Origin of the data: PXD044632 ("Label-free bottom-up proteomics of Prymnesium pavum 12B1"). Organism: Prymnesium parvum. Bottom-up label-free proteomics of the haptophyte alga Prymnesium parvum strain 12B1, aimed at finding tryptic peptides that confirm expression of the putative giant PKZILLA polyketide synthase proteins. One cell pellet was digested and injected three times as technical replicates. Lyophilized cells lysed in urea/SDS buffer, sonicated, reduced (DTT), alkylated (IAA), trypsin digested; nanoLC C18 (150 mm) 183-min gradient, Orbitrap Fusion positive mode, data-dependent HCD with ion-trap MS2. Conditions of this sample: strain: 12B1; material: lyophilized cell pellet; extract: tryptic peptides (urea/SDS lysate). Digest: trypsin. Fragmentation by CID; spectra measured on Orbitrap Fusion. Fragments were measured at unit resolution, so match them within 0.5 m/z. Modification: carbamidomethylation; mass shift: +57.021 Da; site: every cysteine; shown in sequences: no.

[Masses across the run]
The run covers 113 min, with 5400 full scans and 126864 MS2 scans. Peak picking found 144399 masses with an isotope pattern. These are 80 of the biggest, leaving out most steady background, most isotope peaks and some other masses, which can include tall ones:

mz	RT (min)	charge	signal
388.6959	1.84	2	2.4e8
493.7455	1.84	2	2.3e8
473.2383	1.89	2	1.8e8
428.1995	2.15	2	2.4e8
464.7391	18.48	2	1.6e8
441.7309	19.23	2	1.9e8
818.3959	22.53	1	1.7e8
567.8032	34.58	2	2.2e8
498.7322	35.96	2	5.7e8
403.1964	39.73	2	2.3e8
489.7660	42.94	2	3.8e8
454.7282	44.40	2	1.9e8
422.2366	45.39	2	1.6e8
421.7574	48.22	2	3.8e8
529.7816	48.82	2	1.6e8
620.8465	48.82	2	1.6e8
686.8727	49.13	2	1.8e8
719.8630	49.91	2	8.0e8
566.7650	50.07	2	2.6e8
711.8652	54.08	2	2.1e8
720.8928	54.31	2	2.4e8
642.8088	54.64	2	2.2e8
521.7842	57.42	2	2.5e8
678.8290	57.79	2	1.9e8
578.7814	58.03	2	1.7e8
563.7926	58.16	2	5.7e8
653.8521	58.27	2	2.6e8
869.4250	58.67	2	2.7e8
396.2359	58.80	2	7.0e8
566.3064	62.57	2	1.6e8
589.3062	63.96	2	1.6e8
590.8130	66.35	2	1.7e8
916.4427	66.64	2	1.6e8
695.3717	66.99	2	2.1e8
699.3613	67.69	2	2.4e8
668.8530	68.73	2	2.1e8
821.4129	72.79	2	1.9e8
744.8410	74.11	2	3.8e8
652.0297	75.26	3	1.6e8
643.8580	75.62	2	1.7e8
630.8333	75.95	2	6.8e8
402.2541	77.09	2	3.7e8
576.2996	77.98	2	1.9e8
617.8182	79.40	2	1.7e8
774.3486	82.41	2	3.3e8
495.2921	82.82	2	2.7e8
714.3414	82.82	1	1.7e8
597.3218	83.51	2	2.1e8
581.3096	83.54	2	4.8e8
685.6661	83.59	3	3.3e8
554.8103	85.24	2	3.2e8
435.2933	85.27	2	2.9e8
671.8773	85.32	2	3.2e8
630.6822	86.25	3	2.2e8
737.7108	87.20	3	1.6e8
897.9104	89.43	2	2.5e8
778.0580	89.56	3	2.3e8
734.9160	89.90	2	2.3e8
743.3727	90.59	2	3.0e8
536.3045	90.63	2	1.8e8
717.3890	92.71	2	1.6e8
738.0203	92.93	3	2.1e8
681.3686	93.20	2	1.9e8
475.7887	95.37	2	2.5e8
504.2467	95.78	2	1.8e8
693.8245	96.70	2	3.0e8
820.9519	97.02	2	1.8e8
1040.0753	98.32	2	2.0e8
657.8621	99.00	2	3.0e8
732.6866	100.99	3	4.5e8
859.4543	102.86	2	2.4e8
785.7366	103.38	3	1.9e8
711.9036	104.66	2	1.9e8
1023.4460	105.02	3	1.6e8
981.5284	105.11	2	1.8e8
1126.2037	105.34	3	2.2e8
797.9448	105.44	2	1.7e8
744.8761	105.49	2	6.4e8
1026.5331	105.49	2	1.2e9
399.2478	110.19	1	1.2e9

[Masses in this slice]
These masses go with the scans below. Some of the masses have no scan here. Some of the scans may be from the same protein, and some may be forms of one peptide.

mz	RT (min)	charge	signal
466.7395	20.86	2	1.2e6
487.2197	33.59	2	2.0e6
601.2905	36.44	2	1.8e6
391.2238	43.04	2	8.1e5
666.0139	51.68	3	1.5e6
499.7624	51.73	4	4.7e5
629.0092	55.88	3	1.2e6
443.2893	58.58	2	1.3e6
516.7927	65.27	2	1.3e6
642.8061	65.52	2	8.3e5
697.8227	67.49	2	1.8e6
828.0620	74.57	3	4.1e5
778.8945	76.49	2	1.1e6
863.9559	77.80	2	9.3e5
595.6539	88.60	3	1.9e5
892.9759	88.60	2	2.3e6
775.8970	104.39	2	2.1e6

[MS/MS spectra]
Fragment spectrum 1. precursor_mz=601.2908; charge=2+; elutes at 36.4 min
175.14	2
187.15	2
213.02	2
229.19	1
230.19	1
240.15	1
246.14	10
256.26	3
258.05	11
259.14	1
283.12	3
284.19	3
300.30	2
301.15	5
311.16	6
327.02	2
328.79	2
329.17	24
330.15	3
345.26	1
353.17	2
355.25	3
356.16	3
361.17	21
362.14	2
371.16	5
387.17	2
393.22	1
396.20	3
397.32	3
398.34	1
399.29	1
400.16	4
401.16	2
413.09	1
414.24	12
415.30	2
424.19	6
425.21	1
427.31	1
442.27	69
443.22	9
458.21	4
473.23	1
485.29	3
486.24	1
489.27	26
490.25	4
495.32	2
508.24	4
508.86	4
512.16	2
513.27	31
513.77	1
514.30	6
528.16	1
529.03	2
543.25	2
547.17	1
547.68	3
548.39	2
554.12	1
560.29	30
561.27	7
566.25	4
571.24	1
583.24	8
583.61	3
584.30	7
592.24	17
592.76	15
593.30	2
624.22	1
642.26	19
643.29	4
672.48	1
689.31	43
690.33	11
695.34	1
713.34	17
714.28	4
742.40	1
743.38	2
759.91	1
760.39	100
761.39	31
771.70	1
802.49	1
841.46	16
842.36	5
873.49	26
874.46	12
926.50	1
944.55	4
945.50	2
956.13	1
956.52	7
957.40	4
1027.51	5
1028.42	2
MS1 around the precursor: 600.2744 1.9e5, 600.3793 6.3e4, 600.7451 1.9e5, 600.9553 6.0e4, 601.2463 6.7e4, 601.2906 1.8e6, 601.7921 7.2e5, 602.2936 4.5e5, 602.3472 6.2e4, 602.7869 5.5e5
Candidate: ADAAIAEAQDAR (0.99)
Fragment ions: 246.14 (y2); 258.05 (b3); 301.15 (a4); 311.16 (b4-H2O); 329.17 (b4); 361.17 (y3); 362.14 (y3 isotope); 414.24 (a5); 424.19 (b5-H2O); 425.21 (b5-H2O isotope); 442.27 (b5); 443.22 (b5 isotope); 485.29 (a6); 489.27 (y4); 490.25 (y4 isotope); 495.32 (b6-H2O); 508.24 (y10++); 513.27 (b6); 560.29 (y5); 561.27 (y5 isotope); 592.24 (p-H2O++); 642.26 (b7); 643.29 (b7 isotope); 689.31 (y6); 690.33 (y6 isotope); 713.34 (b8); 714.28 (b8 isotope); 743.38 (y7-NH3); 760.39 (y7); 761.39 (y7 isotope); 841.46 (b9); 842.36 (b9 isotope); 873.49 (y8); 874.46 (y8 isotope); 944.55 (y9); 945.50 (y9 isotope); 956.52 (b10); 957.40 (b10 isotope); 1027.51 (b11); 1028.42 (b11 isotope)

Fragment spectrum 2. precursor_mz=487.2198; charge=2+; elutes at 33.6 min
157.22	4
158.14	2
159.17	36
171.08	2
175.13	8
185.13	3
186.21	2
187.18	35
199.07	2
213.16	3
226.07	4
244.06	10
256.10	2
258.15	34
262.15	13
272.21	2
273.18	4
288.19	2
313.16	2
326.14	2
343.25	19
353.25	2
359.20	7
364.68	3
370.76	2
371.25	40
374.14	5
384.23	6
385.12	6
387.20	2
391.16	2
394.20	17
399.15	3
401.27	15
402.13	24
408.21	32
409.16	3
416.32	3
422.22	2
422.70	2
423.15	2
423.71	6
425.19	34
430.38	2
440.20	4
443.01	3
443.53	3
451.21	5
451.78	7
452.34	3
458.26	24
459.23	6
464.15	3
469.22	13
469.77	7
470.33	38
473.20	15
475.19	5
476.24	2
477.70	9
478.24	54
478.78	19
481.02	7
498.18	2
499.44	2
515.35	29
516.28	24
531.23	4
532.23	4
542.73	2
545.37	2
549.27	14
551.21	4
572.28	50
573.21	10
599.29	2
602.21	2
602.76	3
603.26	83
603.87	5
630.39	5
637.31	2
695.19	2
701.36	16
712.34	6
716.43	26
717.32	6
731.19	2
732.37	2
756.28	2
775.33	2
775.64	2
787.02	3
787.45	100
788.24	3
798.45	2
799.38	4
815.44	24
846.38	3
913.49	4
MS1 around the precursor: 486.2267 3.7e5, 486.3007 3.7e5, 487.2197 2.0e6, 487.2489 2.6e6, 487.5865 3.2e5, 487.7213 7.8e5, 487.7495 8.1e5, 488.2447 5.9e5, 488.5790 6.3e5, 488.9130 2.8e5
Candidate: ASNEFYSR (0.99)
Fragment ions: 159.17 (b2); 175.13 (y1); 244.06 (y2-H2O); 256.10 (b3-NH3); 262.15 (y2); 273.18 (b3); 374.14 (a4); 384.23 (b4-H2O); 385.12 (b4-NH3); 402.13 (b4); 408.21 (y6++ or y3-NH3); 425.19 (y3); 478.24 (p-H2O++); 531.23 (b5-H2O); 532.23 (b5-NH3); 549.27 (b5); 572.28 (y4); 573.21 (y4 isotope); 695.19 (b6-NH3); 701.36 (y5); 712.34 (b6); 799.38 (b7); 815.44 (y6)

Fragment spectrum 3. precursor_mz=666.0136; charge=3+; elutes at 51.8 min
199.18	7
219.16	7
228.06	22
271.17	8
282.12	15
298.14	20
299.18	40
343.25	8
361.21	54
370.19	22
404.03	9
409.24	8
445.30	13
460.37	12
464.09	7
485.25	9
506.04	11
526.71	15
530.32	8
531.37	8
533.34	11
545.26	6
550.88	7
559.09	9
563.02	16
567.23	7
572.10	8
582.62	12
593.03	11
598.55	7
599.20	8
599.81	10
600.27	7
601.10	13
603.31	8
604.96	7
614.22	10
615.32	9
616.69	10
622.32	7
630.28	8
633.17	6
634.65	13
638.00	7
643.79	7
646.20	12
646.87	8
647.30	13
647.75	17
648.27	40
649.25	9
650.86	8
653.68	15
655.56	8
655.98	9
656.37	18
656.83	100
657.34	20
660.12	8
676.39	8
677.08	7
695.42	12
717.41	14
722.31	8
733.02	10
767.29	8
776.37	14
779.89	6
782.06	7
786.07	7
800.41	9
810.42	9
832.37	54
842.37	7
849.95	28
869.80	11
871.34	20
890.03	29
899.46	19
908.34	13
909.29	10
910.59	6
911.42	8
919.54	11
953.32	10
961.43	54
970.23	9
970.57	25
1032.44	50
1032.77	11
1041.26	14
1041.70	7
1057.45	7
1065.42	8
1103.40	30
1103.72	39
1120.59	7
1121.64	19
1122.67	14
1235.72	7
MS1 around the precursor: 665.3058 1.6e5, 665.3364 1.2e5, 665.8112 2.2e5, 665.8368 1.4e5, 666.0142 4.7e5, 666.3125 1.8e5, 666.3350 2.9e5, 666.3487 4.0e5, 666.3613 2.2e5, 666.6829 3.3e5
Candidate: TPVFSTKPQVTAYDKDAK (0.99)
Fragment ions: 199.18 (b2); 298.14 (b3); 370.19 (y6++); 445.30 (b4); 506.04 (y9++); 633.17 (b6); 660.12 (p-H2O+++); 722.31 (y6-NH3); 733.02 (y13++); 776.37 (y14++); 810.42 (y7); 832.37 (b15++); 849.95 (y15++); 890.03 (b16++); 899.46 (y16++); 911.42 (y8); 1120.59 (y10-H2O); 1235.72 (y11)

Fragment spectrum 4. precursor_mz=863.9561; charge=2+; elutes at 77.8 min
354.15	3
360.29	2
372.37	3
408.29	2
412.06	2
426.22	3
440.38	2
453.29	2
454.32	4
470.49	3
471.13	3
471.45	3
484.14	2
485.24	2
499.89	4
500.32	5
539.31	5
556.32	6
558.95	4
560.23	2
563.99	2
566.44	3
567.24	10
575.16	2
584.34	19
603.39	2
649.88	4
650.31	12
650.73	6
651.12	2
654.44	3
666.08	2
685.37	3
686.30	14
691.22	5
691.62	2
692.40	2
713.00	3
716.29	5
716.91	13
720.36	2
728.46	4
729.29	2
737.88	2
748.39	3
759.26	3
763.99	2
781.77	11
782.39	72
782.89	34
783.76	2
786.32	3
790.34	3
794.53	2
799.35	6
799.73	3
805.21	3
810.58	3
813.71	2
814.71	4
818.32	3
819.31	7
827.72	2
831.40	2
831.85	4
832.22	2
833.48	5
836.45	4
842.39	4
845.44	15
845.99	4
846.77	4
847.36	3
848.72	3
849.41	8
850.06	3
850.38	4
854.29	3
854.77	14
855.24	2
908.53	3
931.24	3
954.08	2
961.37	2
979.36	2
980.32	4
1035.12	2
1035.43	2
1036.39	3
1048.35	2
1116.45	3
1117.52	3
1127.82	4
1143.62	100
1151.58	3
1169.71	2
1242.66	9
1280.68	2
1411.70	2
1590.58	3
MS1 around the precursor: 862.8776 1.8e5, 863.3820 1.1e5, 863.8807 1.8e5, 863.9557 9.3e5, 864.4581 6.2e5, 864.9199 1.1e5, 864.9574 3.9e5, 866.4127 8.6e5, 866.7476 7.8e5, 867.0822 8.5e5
Candidate: ISGNIVPNSCPSVAALK (0.90)
Fragment ions: 354.15 (b4-H2O); 372.37 (b4); 485.24 (b5); 556.32 (a6); 566.44 (b6-H2O); 567.24 (b6-NH3); 584.34 (b6); 685.37 (y7); 845.44 (y8); 854.77 (p-H2O++); 1143.62 (y11); 1242.66 (y12)

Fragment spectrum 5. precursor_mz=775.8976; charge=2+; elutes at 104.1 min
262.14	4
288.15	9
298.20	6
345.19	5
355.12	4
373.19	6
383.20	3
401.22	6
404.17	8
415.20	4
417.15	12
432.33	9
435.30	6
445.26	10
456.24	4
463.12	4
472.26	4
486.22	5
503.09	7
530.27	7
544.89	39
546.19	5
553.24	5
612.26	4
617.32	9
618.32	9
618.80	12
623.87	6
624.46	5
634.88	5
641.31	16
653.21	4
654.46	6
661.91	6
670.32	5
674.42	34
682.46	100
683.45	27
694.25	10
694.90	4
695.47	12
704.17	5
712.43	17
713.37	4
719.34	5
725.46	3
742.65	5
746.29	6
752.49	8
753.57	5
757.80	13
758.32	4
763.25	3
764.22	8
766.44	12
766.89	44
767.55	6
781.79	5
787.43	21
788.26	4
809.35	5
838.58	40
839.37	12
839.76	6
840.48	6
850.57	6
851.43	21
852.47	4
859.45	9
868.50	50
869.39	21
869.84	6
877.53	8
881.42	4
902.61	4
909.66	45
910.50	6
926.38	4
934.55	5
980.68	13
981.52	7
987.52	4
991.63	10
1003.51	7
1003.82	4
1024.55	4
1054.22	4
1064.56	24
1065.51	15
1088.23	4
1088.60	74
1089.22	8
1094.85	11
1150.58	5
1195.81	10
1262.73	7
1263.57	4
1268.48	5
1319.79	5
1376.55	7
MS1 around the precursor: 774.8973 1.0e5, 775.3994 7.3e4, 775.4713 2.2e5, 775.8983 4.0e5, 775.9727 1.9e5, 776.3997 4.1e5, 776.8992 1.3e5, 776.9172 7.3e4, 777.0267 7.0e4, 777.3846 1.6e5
Candidate: LDSFPGFLGNVTAGR (0.99)
Fragment ions: 288.15 (a3); 298.20 (b3-H2O); 404.17 (y4); 435.30 (a4); 445.26 (b4-H2O); 463.12 (b4); 486.22 (y5-NH3); 544.89 (y11++); 617.32 (b6 or y6); 618.80 (y12++); 674.42 (y7); 746.29 (b7-H2O); 764.22 (b7); 766.89 (p-H2O++); 787.43 (y8); 788.26 (y8 isotope); 859.45 (b8-H2O); 877.53 (b8); 991.63 (y10); 1088.60 (y11); 1319.79 (b13); 1376.55 (b14)

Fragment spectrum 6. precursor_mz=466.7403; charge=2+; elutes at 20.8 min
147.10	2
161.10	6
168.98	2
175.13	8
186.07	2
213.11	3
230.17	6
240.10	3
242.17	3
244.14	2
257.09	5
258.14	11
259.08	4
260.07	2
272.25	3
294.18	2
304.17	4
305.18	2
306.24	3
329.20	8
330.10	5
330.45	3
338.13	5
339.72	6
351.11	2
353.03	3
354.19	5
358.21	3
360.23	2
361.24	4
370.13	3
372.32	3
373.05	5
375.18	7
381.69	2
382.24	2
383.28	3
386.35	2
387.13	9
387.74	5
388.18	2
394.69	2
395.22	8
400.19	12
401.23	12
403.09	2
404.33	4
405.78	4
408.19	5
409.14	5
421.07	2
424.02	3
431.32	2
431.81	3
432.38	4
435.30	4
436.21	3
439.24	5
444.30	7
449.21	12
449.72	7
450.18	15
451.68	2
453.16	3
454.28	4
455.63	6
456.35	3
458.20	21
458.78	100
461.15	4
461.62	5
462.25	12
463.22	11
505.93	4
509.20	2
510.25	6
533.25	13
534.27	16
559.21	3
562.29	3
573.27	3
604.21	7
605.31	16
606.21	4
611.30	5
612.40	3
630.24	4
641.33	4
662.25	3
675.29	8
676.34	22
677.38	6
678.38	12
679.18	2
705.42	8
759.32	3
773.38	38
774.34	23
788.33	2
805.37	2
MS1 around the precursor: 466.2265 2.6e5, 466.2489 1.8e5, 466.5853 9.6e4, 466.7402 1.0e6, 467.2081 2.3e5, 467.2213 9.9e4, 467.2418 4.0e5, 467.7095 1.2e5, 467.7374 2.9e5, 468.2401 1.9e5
Candidate: SGIAAASAER (0.99)
Fragment ions: 175.13 (y1); 230.17 (a3); 240.10 (b3-H2O); 258.14 (b3); 304.17 (y2); 329.20 (b4); 375.18 (y3); 382.24 (b5-H2O); 400.19 (b5); 462.25 (y4); 533.25 (y5); 611.30 (b8-H2O); 675.29 (y7)

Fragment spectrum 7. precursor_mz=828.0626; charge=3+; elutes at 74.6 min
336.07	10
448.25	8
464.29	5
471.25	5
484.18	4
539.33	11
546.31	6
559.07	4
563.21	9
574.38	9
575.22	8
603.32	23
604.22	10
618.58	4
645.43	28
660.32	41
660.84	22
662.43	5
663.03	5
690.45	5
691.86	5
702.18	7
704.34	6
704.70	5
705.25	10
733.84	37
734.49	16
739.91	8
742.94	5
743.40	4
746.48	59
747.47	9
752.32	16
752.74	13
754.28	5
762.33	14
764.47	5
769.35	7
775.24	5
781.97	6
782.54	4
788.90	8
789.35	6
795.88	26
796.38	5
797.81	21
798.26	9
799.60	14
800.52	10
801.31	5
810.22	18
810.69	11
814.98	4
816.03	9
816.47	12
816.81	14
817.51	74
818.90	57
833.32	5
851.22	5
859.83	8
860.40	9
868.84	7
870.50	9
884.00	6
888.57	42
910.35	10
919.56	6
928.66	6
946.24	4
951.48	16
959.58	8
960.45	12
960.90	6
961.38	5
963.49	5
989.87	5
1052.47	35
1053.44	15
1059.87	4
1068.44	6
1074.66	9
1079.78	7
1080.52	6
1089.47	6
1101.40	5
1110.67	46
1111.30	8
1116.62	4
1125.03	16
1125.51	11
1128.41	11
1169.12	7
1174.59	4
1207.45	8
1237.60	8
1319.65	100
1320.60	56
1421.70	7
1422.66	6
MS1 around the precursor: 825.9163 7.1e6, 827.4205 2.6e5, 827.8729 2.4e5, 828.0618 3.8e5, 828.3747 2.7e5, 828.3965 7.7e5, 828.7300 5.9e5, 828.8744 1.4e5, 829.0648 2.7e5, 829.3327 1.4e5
Candidate: VYSNVTGEHSYNGDAAATANLLSK (0.99)
Fragment ions: 464.29 (b4); 546.31 (b5-NH3); 563.21 (b5); 574.38 (y5); 645.43 (y6); 705.25 (y14++ or b13++); 746.48 (y7); 747.47 (y7 isotope); 762.33 (b14++); 797.81 (b15++); 799.60 (y8-H2O); 816.81 (y16++); 817.51 (y8); 870.50 (y9-H2O); 888.57 (y9); 910.35 (y18++ or b18-H2O++); 919.56 (b18++); 951.48 (y19-H2O++); 959.58 (y10); 960.45 (y19++); 1074.66 (y11 or b10); 1110.67 (y22++); 1125.03 (b22++); 1237.60 (b11)

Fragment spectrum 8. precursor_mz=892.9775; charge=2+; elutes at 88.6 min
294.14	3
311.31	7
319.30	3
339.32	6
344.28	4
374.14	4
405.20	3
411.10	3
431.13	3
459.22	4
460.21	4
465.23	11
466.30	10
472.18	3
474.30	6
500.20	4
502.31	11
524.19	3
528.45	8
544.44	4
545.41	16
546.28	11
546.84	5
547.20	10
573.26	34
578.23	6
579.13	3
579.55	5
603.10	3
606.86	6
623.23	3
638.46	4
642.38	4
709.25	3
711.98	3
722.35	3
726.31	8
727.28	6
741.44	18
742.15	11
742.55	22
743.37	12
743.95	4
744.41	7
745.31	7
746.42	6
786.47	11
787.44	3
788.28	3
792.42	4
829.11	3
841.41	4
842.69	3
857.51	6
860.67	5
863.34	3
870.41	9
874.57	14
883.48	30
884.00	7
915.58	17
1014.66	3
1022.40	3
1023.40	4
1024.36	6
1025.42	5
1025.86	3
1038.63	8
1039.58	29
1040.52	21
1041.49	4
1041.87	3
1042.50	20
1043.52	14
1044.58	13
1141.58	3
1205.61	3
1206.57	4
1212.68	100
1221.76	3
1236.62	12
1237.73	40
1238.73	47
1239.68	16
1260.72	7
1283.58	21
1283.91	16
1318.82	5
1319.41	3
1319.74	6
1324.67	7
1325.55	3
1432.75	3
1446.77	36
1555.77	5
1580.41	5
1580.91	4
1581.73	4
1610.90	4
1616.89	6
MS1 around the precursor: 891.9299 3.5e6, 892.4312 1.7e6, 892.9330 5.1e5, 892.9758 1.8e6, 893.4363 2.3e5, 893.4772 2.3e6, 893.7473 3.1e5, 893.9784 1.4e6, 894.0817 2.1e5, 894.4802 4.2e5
Candidate: APGIYAPTVEGQELAIR (0.99)
Fragment ions: 311.31 (a4); 339.32 (b4); 474.30 (a5); 502.31 (b5); 545.41 (a6); 573.26 (b6); 786.47 (y7); 787.44 (y7 isotope); 870.41 (b9); 915.58 (y8); 1014.66 (y9); 1038.63 (b11-H2O); 1212.68 (y11); 1283.58 (y12); 1446.77 (y13); 1610.90 (b16); 1616.89 (y15)

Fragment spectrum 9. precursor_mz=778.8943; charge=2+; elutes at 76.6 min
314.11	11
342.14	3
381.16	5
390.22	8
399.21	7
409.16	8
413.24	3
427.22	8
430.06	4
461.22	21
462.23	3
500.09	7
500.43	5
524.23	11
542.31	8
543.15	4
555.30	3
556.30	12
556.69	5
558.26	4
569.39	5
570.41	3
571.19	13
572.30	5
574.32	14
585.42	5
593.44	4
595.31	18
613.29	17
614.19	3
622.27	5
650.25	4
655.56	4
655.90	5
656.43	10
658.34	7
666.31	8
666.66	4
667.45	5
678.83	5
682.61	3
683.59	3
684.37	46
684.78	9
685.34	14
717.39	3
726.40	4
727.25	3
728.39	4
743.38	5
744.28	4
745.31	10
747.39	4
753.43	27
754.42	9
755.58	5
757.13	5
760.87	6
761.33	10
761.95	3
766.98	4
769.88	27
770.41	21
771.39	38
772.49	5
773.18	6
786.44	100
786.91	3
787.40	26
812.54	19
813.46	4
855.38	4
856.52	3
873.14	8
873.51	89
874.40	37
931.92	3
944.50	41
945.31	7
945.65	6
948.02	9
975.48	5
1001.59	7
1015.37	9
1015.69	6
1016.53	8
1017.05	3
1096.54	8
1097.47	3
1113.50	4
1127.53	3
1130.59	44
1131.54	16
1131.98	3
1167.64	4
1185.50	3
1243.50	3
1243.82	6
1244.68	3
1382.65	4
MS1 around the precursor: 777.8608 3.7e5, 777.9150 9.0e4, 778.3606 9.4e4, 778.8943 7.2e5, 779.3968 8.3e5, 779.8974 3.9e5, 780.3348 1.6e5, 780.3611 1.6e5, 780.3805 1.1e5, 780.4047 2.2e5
Candidate: EALIDAASPDIANTR (0.99)
Fragment ions: 314.11 (b3); 390.22 (y3); 399.21 (a4); 409.16 (b4-H2O); 427.22 (b4); 461.22 (y4); 462.23 (y4 isotope); 524.23 (b5-H2O); 542.31 (b5); 556.30 (y5-H2O); 574.32 (y5); 585.42 (a6); 595.31 (b6-H2O); 613.29 (b6); 614.19 (b6 isotope); 666.31 (b7-H2O); 684.37 (b7); 743.38 (a8); 753.43 (b8-H2O); 754.42 (b8-H2O isotope); 769.88 (p-H2O++); 771.39 (b8); 772.49 (b8 isotope); 786.44 (y7); 855.38 (y8-H2O); 873.51 (y8); 874.40 (y8 isotope); 944.50 (y9); 945.31 (y9 isotope); 1096.54 (b11); 1097.47 (b11 isotope); 1113.50 (y11-NH3); 1130.59 (y11); 1131.54 (y11 isotope); 1167.64 (b12); 1382.65 (b14)

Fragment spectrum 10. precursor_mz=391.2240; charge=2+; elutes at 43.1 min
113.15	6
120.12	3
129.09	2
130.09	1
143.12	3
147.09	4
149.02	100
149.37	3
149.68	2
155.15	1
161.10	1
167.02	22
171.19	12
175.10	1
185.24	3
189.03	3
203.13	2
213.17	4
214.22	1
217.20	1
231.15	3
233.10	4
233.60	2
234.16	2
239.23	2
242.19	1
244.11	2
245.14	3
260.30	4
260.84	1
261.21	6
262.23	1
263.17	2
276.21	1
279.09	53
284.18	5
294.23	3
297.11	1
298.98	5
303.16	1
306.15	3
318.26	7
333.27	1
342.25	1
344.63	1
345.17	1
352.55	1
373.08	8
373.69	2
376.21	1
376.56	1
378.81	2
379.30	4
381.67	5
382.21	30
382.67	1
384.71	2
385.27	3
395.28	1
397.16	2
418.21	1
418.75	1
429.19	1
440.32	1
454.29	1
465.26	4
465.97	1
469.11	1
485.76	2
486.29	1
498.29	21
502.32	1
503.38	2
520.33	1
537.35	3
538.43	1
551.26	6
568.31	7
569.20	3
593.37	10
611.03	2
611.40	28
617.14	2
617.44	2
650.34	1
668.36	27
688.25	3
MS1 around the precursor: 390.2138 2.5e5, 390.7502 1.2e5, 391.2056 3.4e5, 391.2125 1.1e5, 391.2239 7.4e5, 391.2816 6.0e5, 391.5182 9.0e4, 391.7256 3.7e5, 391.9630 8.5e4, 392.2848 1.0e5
Candidate: LGLTYSK (0.99)
Fragment ions: 143.12 (a2); 147.09 (y1); 171.19 (b2); 284.18 (b3); 306.15 (y5++); 379.30 (y3-H2O); 382.21 (p-H2O++); 385.27 (b4); 397.16 (y3); 498.29 (y4); 593.37 (y5-H2O); 611.40 (y5); 668.36 (y6)

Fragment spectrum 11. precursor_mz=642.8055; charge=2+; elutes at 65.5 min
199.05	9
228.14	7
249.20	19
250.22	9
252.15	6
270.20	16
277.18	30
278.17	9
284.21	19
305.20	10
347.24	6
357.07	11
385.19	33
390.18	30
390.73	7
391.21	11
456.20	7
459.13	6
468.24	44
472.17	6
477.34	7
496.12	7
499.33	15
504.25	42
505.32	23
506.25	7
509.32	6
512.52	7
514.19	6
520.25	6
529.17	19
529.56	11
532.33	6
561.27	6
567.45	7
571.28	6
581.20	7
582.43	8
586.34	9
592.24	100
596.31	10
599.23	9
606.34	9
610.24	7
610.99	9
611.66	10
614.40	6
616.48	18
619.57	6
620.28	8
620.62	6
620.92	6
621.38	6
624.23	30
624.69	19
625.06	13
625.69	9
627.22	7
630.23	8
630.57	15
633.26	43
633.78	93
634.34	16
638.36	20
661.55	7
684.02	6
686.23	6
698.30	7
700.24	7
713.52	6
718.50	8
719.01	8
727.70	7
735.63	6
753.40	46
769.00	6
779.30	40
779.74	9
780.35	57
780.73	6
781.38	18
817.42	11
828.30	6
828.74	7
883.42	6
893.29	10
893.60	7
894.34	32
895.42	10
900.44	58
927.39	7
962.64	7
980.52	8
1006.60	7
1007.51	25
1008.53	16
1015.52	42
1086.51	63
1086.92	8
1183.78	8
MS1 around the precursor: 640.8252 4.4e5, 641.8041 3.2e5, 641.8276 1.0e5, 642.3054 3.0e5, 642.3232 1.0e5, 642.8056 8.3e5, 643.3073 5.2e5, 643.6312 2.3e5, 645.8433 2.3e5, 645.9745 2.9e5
Candidate: TPADFDAVYGTK (0.99)
Fragment ions: 199.05 (b2); 252.15 (b3-H2O); 270.20 (b3); 305.20 (y3); 385.19 (b4); 468.24 (y4); 504.25 (a5); 514.19 (b5-H2O); 532.33 (b5); 567.45 (y5); 592.24 (y11++); 620.28 (y6-H2O); 633.78 (p-H2O++); 638.36 (y6); 700.24 (b7-H2O); 753.40 (y7); 817.42 (b8); 883.42 (y8-NH3); 900.44 (y8); 980.52 (b9); 1015.52 (y9); 1086.51 (y10)

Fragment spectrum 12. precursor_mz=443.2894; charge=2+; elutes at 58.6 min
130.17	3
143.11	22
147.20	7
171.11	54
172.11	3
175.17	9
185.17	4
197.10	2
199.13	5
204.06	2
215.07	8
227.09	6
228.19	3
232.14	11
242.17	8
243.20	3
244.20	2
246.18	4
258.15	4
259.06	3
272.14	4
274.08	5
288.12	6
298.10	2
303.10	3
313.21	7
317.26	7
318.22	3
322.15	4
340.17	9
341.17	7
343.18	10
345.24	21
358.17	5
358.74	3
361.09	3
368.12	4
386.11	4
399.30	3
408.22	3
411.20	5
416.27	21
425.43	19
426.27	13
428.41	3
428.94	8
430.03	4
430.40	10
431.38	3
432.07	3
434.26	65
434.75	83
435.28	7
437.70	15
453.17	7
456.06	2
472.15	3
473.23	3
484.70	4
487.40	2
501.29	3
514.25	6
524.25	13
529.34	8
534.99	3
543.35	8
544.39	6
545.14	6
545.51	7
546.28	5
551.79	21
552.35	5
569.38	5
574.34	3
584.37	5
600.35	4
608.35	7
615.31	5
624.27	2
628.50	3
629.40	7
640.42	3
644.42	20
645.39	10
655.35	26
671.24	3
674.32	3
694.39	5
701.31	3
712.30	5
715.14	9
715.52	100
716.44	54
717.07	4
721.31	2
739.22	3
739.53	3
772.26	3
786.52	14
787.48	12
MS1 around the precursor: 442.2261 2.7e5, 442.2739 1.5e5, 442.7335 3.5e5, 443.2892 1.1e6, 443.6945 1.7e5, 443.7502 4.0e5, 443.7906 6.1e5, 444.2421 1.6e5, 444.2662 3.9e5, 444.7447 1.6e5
Candidate: VAATLLAVK (0.99)
Fragment ions: 143.11 (a2); 147.20 (y1); 171.11 (b2); 242.17 (b3); 246.18 (y2); 317.26 (y3); 343.18 (b4); 430.40 (y4); 431.38 (y4 isotope); 434.75 (p-H2O++); 543.35 (y5); 569.38 (b6); 640.42 (b7); 644.42 (y6); 645.39 (y6 isotope); 715.52 (y7); 716.44 (y7 isotope); 739.53 (b8); 786.52 (y8)

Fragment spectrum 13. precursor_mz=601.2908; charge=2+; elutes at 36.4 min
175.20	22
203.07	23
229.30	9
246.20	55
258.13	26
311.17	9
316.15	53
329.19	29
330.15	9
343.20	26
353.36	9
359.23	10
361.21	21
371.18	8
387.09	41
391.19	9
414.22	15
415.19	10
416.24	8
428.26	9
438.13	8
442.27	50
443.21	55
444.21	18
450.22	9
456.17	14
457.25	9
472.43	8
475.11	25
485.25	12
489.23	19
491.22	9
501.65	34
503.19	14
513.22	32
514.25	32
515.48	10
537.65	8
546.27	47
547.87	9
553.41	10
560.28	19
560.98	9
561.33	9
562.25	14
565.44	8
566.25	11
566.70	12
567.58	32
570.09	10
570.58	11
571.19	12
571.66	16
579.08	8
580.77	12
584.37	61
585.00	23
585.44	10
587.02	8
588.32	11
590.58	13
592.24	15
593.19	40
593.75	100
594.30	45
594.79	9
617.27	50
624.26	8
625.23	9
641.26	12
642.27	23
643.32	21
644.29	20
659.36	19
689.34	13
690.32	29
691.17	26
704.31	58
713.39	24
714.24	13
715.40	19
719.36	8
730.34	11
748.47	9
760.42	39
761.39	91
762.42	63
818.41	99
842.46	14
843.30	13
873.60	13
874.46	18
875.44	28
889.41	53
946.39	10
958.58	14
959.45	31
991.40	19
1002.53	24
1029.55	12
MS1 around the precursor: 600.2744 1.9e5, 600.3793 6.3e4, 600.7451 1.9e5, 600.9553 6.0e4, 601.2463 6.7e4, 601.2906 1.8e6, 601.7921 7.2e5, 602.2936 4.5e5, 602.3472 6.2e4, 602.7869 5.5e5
Same precursor as scan 1 and at about the same time. The peaks in common include scan 1's b8, y2, y3, y4, y5, y6, y7 and y8.
Candidate: ADAAIAEAQDAR (0.99)
Fragment ions: 175.20 (y1); 246.20 (y2); 258.13 (b3); 311.17 (b4-H2O); 329.19 (b4); 343.20 (y3-H2O); 361.21 (y3); 414.22 (a5); 442.27 (b5); 489.23 (y4); 513.22 (b6); 560.28 (y5); 592.24 (p-H2O++); 642.27 (b7); 689.34 (y6); 713.39 (b8); 714.24 (b8 isotope); 760.42 (y7); 873.60 (y8)

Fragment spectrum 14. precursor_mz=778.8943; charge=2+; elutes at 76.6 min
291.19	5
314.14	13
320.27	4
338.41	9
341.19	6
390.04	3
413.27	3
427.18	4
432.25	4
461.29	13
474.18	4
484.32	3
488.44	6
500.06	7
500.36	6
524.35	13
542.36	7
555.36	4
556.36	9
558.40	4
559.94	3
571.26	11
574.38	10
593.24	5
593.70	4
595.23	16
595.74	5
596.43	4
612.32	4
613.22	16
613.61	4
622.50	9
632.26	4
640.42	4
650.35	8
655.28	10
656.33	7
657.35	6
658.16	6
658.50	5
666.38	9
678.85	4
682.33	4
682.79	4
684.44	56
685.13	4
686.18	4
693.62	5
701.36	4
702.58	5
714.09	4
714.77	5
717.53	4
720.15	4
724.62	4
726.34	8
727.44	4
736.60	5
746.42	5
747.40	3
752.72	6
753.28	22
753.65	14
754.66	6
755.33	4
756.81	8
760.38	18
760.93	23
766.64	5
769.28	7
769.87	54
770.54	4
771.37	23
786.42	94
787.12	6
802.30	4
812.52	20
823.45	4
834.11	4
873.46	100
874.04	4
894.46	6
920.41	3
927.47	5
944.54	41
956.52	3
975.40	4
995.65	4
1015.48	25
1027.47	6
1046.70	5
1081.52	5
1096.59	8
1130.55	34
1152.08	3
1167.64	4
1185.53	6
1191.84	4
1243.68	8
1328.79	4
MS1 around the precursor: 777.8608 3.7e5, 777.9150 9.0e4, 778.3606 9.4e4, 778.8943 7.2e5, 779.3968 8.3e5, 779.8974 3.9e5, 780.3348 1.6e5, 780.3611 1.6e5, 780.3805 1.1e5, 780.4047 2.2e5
The same precursor as scan 9 and at about the same time. Shared peaks include that scan's b11, b12, y4, y5, y7, y8, y9 and y11.
Candidate: EALIDAASPDIANTR (0.99)
Fragment ions: 314.14 (b3); 427.18 (b4); 461.29 (y4); 524.35 (b5-H2O); 542.36 (b5); 556.36 (y5-H2O); 574.38 (y5); 595.23 (b6-H2O); 613.22 (b6); 622.50 (y12++); 666.38 (b7-H2O); 684.44 (b7); 769.87 (p-H2O++); 771.37 (b8); 786.42 (y7); 873.46 (y8); 927.47 (y9-NH3); 944.54 (y9); 1015.48 (y10); 1096.59 (b11); 1130.55 (y11); 1167.64 (b12); 1243.68 (y12)

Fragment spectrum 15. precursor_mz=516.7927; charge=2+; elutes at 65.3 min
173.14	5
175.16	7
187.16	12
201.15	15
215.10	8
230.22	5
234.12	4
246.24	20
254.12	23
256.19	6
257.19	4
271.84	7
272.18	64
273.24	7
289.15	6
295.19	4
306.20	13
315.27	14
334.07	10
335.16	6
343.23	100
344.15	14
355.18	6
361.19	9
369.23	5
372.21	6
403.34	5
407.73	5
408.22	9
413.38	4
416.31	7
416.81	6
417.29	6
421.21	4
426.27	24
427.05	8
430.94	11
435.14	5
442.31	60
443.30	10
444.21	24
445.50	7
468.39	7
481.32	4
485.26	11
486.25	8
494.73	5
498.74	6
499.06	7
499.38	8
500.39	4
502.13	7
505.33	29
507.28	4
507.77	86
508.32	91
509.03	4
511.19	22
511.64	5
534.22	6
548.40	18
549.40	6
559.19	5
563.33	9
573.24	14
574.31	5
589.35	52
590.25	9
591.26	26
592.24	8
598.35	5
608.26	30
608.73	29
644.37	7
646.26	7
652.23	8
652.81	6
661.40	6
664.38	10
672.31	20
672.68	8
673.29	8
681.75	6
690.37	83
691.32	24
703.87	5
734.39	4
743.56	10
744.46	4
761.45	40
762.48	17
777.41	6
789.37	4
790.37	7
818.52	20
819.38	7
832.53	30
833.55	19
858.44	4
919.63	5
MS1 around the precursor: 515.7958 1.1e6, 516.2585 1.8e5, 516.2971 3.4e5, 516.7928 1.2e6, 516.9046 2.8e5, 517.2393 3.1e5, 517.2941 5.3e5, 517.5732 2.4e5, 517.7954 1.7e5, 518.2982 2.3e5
Candidate: LSAATFVAPR (0.99)
Fragment ions: 173.14 (a2); 175.16 (y1); 201.15 (b2); 254.12 (b3-H2O); 272.18 (y2 or b3); 315.27 (a4); 343.23 (y3 or b4); 416.31 (a5); 426.27 (b5-H2O); 442.31 (y4); 443.30 (y4 isotope); 444.21 (b5); 507.77 (p-H2O++); 563.33 (a6); 573.24 (b6-H2O); 574.31 (b6-H2O isotope); 589.35 (y5); 590.25 (y5 isotope); 591.26 (b6); 592.24 (b6 isotope); 672.31 (b7-H2O or y6-H2O); 690.37 (y6); 691.32 (y6 isotope); 761.45 (y7); 762.48 (y7 isotope); 832.53 (y8); 833.55 (y8 isotope); 858.44 (b9)

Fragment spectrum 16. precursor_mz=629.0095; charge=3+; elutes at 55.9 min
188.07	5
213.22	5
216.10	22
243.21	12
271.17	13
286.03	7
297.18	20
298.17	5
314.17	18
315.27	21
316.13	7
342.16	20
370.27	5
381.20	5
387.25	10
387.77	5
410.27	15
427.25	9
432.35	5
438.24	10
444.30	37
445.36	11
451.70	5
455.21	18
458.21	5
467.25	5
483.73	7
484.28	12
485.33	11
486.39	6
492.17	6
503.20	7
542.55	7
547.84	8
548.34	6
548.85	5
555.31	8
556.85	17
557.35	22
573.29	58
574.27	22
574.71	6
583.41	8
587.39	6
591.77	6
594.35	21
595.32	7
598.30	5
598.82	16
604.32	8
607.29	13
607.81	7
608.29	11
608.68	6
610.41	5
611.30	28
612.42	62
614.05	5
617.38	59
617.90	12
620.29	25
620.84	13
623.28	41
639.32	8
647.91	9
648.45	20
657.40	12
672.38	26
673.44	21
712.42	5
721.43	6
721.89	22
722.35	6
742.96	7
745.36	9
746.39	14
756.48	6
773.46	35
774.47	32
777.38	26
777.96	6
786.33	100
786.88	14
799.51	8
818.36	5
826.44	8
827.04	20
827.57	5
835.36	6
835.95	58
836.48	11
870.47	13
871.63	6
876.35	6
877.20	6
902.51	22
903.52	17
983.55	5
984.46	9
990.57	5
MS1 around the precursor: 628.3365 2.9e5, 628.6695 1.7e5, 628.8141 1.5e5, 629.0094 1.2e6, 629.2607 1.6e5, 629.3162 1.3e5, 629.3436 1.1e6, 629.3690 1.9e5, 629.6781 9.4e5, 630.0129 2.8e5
Candidate: NTVSTKPAAIETVEPISK (0.99)
Fragment ions: 188.07 (a2); 216.10 (b2); 297.18 (b3-H2O); 315.27 (b3); 387.25 (y7++); 444.30 (y4); 445.36 (y4 isotope); 503.20 (b5); 555.31 (y5-H2O); 556.85 (b11++); 573.29 (y5); 574.27 (y5 isotope); 607.29 (b12++); 623.28 (p-H2O+++); 647.91 (b13-H2O++); 672.38 (y6); 721.43 (b14++); 773.46 (y7); 786.33 (y15++); 799.51 (b8); 826.44 (b16++ or y16-H2O++); 835.95 (y16++); 870.47 (b9); 871.63 (b9 isotope); 902.51 (y8); 983.55 (b10)

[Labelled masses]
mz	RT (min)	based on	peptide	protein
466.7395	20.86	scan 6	SGIAAASAER	Uncharacterized protein (A0AB34ILH2)
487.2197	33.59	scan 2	ASNEFYSR	Uncharacterized protein (A0AB34ILH2)
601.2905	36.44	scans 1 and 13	ADAAIAEAQDAR	Uncharacterized protein (A0AB34ILH2)
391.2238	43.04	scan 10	LGLTYSK	Uncharacterized protein (A0AB34ILH2)
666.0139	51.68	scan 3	TPVFSTKPQVTAYDKDAK	Uncharacterized protein (A0AB34ILH2)
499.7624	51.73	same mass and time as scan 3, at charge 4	TPVFSTKPQVTAYDKDAK	Uncharacterized protein (A0AB34ILH2)
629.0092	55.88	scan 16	NTVSTKPAAIETVEPISK	Uncharacterized protein (A0AB34ILH2)
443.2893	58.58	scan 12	VAATLLAVK	Uncharacterized protein (A0AB34ILH2)
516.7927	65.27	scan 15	LSAATFVAPR	Uncharacterized protein (A0AB34ILH2)
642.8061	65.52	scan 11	TPADFDAVYGTK	Uncharacterized protein (A0AB34ILH2)
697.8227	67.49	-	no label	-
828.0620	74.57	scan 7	VYSNVTGEHSYNGDAAATANLLSK	Uncharacterized protein (A0AB34ILH2)
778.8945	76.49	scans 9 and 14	EALIDAASPDIANTR	Uncharacterized protein (A0AB34ILH2)
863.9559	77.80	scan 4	ISGNIVPNSCPSVAALK	Uncharacterized protein (A0AB34ILH2)
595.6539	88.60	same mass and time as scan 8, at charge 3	APGIYAPTVEGQELAIR	Uncharacterized protein (A0AB34ILH2)
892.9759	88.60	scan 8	APGIYAPTVEGQELAIR	Uncharacterized protein (A0AB34ILH2)
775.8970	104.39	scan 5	LDSFPGFLGNVTAGR	Uncharacterized protein (A0AB34ILH2)

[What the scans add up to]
- Scans 1, 2, 3, 4, 5, 6, 7, 8, 9, 10, 11, 12, 13, 14, 15 and 16: 14 peptides of Uncharacterized protein (AB1Y20_012737, A0AB34ILH2). These scans cover residues 222-229, 265-279, 339-356, 397-413, 931-954, 1062-1071, 1086-1102, 1136-1165, 1216-1222, 1573-1581, 1607-1618, 2089-2098 and 2145-2159 of its 6388 residues.